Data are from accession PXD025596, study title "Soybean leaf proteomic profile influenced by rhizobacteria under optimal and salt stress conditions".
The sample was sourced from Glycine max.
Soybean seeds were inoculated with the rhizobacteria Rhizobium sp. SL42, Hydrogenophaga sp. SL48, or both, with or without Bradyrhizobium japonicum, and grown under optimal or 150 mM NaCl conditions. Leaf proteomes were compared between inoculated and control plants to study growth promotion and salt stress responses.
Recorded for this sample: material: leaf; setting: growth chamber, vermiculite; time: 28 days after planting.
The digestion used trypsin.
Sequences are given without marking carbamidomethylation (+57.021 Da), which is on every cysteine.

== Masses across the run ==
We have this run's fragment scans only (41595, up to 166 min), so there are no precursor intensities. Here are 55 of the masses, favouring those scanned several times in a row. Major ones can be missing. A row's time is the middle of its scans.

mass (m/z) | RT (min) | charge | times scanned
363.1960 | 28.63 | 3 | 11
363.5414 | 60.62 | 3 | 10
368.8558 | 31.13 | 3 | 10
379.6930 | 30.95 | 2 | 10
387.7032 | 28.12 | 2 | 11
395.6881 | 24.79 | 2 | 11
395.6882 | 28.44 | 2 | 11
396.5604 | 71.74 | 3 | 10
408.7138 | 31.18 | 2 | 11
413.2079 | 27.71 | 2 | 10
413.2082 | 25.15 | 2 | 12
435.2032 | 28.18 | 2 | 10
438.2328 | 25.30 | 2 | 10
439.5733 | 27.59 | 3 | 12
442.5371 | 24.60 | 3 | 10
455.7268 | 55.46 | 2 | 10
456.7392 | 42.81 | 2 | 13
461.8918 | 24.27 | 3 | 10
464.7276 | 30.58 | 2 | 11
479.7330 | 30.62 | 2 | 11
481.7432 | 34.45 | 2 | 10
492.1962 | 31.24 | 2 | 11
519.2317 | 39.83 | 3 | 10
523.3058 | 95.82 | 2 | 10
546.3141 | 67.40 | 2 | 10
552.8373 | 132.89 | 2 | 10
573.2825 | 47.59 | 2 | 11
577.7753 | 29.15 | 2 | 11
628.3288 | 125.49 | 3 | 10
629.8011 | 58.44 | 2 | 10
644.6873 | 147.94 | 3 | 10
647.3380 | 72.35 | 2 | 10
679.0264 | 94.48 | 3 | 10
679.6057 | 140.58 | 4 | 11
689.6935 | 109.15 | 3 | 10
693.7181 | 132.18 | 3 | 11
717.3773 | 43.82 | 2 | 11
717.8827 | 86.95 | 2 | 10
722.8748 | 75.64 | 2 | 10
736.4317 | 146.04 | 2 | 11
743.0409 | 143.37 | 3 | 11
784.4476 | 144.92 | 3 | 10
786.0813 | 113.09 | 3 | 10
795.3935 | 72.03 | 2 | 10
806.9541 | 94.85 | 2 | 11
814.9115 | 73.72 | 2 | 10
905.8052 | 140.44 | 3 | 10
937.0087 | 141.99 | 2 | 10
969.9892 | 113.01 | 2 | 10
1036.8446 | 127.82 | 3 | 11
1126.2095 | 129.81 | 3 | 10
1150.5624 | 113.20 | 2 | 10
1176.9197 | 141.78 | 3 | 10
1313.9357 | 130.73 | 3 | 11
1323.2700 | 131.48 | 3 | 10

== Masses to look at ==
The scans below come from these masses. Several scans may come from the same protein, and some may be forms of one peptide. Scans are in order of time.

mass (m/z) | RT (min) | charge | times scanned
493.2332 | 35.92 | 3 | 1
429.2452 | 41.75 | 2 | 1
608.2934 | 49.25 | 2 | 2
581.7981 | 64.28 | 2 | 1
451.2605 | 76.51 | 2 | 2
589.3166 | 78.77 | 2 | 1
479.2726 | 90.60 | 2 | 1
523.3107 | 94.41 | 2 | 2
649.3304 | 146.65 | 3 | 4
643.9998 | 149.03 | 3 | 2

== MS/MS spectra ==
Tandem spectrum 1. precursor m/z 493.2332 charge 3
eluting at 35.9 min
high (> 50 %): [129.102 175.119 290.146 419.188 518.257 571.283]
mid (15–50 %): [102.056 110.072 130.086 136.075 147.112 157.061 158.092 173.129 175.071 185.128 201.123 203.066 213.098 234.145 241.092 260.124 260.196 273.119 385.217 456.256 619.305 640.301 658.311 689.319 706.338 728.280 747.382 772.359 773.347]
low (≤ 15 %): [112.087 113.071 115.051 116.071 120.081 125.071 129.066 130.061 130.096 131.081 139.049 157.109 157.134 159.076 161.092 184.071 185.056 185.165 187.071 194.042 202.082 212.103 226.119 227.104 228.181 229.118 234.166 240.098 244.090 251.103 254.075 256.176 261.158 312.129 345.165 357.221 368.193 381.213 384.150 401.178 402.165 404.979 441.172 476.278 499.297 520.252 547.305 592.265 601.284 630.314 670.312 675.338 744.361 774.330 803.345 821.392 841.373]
Suggested sequence: RVEADSNSTVEDR (99%)
Protein: Clp R domain-containing protein (LOC100816840, A0A0R0GIY4)
Ion assignments:
imm E 102.056
imm R-NH3 112.087
b2-NH3^2 120.081
y1-H2O 157.109
y1-NH3 158.092
AD-CO internal 159.076
TV-CO internal 173.129
DS-CO internal 175.071
y1 175.119
SN-H2O internal 184.071
DS-H2O internal 185.056
AD internal 187.071
TV internal 201.123
SN internal 202.082
DS internal 203.066
a2 228.181
VE internal 229.118
b2 256.176
y2-NH3 273.119
y2 290.146
a3 357.221
b3-NH3 368.193
b3 385.217
y3-H2O 401.178
y3-NH3 402.165
y3 419.188
b4 456.256
y4 518.257
b5 571.283
y5 619.305
b6-H2O 640.301
b6 658.311
y6 706.338
a7 744.361
b7 772.359
y7-NH3 803.345
b8-H2O 841.373

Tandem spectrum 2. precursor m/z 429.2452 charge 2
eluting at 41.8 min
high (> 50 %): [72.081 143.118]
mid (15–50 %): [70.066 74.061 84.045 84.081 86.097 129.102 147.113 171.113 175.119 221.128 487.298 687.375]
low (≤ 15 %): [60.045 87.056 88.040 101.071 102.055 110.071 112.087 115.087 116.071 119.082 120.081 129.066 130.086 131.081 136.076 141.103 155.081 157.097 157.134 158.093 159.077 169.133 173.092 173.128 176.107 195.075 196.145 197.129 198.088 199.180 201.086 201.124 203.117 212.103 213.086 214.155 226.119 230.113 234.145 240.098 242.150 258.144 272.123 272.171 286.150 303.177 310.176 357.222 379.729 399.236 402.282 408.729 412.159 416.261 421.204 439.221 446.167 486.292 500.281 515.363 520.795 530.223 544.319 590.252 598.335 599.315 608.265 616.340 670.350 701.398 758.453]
Suggested sequence: AVAEAIQR (99%)
Protein: Clp R domain-containing protein (LOC100816840, A0A0R0GIY4)
Ion assignments:
imm V 72.081
imm E-H2O 84.045
imm L/I 86.097
imm Q 101.071
imm E 102.055
imm R-NH3 112.087
a2 143.118
y1-NH3 158.093
b2 171.113
AE-CO internal 173.092
y1 175.119
AE internal 201.086
a3 214.155
b3 242.150
AEA internal 272.123
y2-NH3 286.150
y2 303.177
y3-NH3 399.236
y3 416.261
y4 487.298
y5-H2O 598.335
y5-NH3 599.315
y5 616.340
y6-NH3 670.350
y6 687.375

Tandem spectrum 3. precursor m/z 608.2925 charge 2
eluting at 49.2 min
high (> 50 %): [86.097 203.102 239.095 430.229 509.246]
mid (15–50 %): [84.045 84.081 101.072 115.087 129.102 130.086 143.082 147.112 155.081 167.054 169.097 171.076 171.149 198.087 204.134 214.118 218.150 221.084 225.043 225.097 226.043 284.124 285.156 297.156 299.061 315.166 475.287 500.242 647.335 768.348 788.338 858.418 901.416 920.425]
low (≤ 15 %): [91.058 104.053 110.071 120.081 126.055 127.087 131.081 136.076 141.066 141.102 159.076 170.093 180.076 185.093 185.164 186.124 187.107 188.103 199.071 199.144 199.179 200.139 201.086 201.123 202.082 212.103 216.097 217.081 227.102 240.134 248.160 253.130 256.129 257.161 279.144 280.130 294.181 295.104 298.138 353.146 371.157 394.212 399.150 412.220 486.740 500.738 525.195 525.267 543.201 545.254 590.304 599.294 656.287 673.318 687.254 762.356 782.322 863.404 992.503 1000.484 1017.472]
Suggested sequence: QSVIDQDPEGK (90%)
Protein: Clp R domain-containing protein (LOC100816840, A0A0R0GIY4)
Ion assignments:
imm E-H2O 84.045
imm K-NH3 84.081
imm L/I 86.097
a1 101.072
y1-H2O 129.102
y1-NH3 130.086
y1 147.112
y2-H2O 186.124
y2-NH3 187.107
a2 188.103
b2-H2O 198.087
b2-NH3 199.071
y2 204.134
b2 216.097
PEG internal 284.124
b3-H2O 297.156
b3-NH3 298.138
b3 315.166
DPEG internal 399.150
y4-H2O 412.220
y4 430.229
b5-H2O 525.267
y5 545.254
p-H2O^2 599.294
y6-NH3 656.287
y6 673.318
b7-H2O 768.348
y7 788.338
y8 901.416
y9 1000.484

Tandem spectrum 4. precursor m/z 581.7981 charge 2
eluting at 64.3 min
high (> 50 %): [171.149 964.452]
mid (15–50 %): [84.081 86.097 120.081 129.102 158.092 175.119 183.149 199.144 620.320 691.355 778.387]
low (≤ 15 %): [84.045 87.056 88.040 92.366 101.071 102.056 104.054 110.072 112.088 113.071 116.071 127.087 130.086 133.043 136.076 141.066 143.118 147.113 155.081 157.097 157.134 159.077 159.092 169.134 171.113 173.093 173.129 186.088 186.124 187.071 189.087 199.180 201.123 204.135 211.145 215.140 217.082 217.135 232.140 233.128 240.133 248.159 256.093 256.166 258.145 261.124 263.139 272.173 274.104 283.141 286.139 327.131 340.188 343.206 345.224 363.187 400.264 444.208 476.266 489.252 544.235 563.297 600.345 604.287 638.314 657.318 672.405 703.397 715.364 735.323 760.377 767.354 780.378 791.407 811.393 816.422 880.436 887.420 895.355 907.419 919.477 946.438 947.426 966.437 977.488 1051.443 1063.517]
Suggested sequence: VVGESAGSMLGR (99%)
Protein: Clp R domain-containing protein (LOC100816840, A0A0R0GIY4)
Ion assignments:
imm E-H2O 84.045
imm L/I 86.097
imm E 102.056
imm M 104.054
imm R-NH3 112.088
VG-CO internal 129.102
SA-H2O internal 141.066
LG-CO internal 143.118
VG internal 157.097
y1-NH3 158.092
SA internal 159.077
LG internal 171.113
a2 171.149
y1 175.119
GE internal 187.071
ES-CO internal 189.087
b2 199.144
ES internal 217.082
y2 232.140
GES-H2O internal 256.093
b3 256.166
GES internal 274.104
VGE internal 286.139
y3 345.224
y4 476.266
y5 563.297
y6 620.320
y7 691.355
y8-H2O 760.377
y8 778.387
y10-H2O 946.438
y10-NH3 947.426
y10 964.452
y11 1063.517

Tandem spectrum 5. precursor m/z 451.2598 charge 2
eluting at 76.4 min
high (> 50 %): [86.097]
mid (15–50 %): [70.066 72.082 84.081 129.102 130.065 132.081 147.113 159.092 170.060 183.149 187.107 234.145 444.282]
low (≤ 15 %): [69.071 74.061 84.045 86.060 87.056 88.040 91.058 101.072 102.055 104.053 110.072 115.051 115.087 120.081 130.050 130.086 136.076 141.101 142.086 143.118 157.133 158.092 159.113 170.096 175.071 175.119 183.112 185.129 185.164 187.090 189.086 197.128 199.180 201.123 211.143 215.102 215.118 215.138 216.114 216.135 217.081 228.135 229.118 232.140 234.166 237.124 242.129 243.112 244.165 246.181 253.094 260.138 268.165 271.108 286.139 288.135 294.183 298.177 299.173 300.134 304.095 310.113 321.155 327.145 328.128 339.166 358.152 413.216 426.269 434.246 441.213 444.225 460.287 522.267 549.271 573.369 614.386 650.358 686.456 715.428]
Suggested sequence: WTGIPISK (98%)
Protein: Clp R domain-containing protein (LOC100816840, A0A0R0GIY4)
Ion assignments:
imm P 70.066
imm T 74.061
imm K-NH3 84.081
imm L/I 86.097
y1-H2O 129.102
y1-NH3 130.086
y1 147.113
imm W 159.092
IS-H2O internal 183.112
IP-CO internal 183.149
IS internal 201.123
IP internal 211.143
y2-H2O 216.135
y2 234.145
a2 260.138
GIP internal 268.165
b2 288.135
PIS internal 298.177
b3-H2O 327.145
y4-H2O 426.269
y4 444.282
y6 614.386
y7 715.428

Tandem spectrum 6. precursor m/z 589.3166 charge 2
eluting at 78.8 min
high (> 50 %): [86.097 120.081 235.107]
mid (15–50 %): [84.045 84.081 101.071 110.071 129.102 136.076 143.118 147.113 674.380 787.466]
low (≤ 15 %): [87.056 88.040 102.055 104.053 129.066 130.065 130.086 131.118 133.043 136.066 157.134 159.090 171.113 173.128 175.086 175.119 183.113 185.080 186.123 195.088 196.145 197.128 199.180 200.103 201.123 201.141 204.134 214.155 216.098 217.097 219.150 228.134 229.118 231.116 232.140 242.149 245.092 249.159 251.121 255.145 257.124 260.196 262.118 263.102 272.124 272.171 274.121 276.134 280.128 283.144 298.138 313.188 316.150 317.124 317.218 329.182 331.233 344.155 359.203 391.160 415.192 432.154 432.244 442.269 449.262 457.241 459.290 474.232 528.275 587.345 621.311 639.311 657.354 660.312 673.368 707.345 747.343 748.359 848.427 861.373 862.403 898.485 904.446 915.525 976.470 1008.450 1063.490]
Suggested sequence: DFQISQQALK (99%)
Protein: Clp R domain-containing protein (LOC100816840, A0A0R0GIY4)
Ion assignments:
imm Q-NH3 84.045
imm K-NH3 84.081
imm L/I 86.097
a1 88.040
imm Q 101.071
imm F 120.081
y1-H2O 129.102
y1-NH3 130.086
y1 147.113
IS-CO internal 173.128
IS-H2O internal 183.113
QA internal 200.103
IS internal 201.123
QI-CO internal 214.155
SQ internal 216.098
a2 235.107
QI internal 242.149
b2-H2O 245.092
QQ internal 257.124
y2 260.196
b2 263.102
FQ internal 276.134
QAL internal 313.188
y6-NH3^2 329.182
y3 331.233
SQQ internal 344.155
b3 391.160
SQQA internal 415.192
y4-NH3 442.269
y8-H2O^2 449.262
QISQ internal 457.241
y4 459.290
y5 587.345
y6-NH3 657.354
y6 674.380
y7 787.466
y8 915.525
Probably co-isolated: AVFNSWDSPR [z=2] - b2 171.113, y1 175.119, y2 272.171, y3 359.203, y4 474.232, y5 660.312, y6 747.343, y8 1008.450

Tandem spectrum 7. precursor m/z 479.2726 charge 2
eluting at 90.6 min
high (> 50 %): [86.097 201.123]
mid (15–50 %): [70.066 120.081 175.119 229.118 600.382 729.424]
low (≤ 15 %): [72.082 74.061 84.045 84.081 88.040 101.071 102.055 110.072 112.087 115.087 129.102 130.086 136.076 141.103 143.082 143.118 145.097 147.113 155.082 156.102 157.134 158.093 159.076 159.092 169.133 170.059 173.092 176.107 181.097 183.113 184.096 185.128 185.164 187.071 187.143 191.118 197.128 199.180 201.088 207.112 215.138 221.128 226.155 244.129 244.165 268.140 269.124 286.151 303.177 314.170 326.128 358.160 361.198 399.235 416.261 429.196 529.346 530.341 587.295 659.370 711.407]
Suggested sequence: DLEALIQR (99%)
Protein: Clp R domain-containing protein (LOC100816840, A0A0R0GIY4)
Ion assignments:
imm E-H2O 84.045
imm L/I 86.097
a1 88.040
imm Q 101.071
imm E 102.055
imm R-NH3 112.087
AL-CO internal 157.134
y1-NH3 158.093
EA-CO internal 173.092
y1 175.119
AL internal 185.128
EA internal 201.088
a2 201.123
b2 229.118
y2-NH3 286.151
y2 303.177
LEA internal 314.170
b3 358.160
y3-NH3 399.235
y3 416.261
b4 429.196
y4 529.346
y5 600.382
y6-H2O 711.407
y6 729.424

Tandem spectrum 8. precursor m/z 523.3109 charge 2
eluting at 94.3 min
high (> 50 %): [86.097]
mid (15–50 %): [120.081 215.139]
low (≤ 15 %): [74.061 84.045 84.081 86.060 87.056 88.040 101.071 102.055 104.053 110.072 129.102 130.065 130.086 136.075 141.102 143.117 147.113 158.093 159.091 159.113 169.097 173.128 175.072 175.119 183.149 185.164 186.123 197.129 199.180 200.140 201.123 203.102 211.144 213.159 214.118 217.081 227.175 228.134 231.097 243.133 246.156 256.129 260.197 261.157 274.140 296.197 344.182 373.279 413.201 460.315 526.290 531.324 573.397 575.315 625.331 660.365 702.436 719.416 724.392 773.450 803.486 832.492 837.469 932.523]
Suggested sequence: LETELSLLK (99%)
Protein: Clp R domain-containing protein (LOC100816840, A0A0R0GIY4)
Ion assignments:
imm T 74.061
imm E-H2O 84.045
imm K-NH3 84.081
imm L/I 86.097
imm E 102.055
y1-H2O 129.102
y1-NH3 130.086
y1 147.113
LS-CO internal 173.128
LL-CO internal 199.180
LS internal 201.123
ET-CO internal 203.102
a2 215.139
LL internal 227.175
ET internal 231.097
b2 243.133
y2 260.197
b3 344.182
y3 373.279
y4 460.315
y5 573.397
y6 702.436
y7 803.486
y8 932.523

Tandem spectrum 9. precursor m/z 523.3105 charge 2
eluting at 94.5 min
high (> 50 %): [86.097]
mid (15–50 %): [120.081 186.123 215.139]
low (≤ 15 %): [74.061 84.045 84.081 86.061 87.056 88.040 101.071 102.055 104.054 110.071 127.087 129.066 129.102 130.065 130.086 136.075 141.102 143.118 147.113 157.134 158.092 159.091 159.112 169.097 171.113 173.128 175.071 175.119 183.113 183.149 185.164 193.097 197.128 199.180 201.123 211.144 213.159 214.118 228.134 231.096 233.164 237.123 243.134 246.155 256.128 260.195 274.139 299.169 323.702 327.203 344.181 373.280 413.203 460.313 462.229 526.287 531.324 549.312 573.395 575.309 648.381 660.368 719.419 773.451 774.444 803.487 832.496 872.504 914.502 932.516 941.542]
The same precursor as scan 8 and at about the same time. Recurring here: that scan's b2, b3, y1, y2, y3, y4, y5 and y7.
Suggested sequence: LETELSLLK (99%)
Protein: Clp R domain-containing protein (LOC100816840, A0A0R0GIY4)
Ion assignments:
imm T 74.061
imm E-H2O 84.045
imm K-NH3 84.081
imm L/I 86.097
imm E 102.055
y1-H2O 129.102
y1-NH3 130.086
y1 147.113
a2 215.139
b2 243.134
y2 260.195
b3 344.181
y3 373.280
y4 460.313
y5 573.395
y7 803.487

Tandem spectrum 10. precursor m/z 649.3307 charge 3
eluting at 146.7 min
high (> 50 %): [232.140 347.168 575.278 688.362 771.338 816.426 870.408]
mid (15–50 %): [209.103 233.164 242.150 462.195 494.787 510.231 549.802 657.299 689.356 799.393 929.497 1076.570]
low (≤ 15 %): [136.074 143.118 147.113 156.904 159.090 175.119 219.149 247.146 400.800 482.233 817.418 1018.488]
Suggested sequence: AHSDVFNVFLQILDDGR (99%)
Protein: Clp R domain-containing protein (LOC100816840, A0A0R0GIY4)
Ion assignments:
y1 175.119
b2 209.103
VF-CO internal 219.149
y2 232.140
LQ internal 242.150
VF internal 247.146
y3 347.168
y4 462.195
a5 482.233
b5 510.231
y5 575.278
b6 657.299
y6 688.362
b7 771.338
y7-NH3 799.393
y7 816.426
y14-NH3^2 817.418
b8 870.408
y8 929.497
y9 1076.570

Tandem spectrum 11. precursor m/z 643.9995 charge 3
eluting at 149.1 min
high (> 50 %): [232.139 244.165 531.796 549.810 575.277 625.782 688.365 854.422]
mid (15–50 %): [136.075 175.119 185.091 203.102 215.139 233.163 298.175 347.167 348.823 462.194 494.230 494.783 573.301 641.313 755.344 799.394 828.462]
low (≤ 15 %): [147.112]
Suggested sequence: AHADVFNVFLQILDDGR (99%)
Protein: a variant or close relative of Clp R domain-containing protein (LOC100816840, A0A0R0GIY4)
Ion assignments:
y1 175.119
y2 232.139
y3 347.167
y4 462.194
b5 494.230
y5 575.277
b6 641.313
y6 688.365
b7 755.344
y7-NH3 799.394
b8 854.422

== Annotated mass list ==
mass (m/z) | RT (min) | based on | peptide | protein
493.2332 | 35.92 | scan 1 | RVEADSNSTVEDR | Clp R domain-containing protein (A0A0R0GIY4)
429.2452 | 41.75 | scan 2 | AVAEAIQR | Clp R domain-containing protein (A0A0R0GIY4)
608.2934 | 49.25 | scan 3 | QSVIDQDPEGK | Clp R domain-containing protein (A0A0R0GIY4)
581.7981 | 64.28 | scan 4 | VVGESAGSMLGR | Clp R domain-containing protein (A0A0R0GIY4)
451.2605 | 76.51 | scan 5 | WTGIPISK | Clp R domain-containing protein (A0A0R0GIY4)
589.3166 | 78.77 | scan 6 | DFQISQQALK | Clp R domain-containing protein (A0A0R0GIY4)
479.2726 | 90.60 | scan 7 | DLEALIQR | Clp R domain-containing protein (A0A0R0GIY4)
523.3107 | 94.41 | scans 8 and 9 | LETELSLLK | Clp R domain-containing protein (A0A0R0GIY4)
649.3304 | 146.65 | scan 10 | AHSDVFNVFLQILDDGR | Clp R domain-containing protein (A0A0R0GIY4)
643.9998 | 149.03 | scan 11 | AHADVFNVFLQILDDGR | a variant or close relative of Clp R domain-containing protein (A0A0R0GIY4)

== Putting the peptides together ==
- Scans 1, 2, 3, 4, 5, 6, 7, 8, 9, 10 and 11: 10 peptides of Clp R domain-containing protein (LOC100816840, A0A0R0GIY4) or of its close relatives.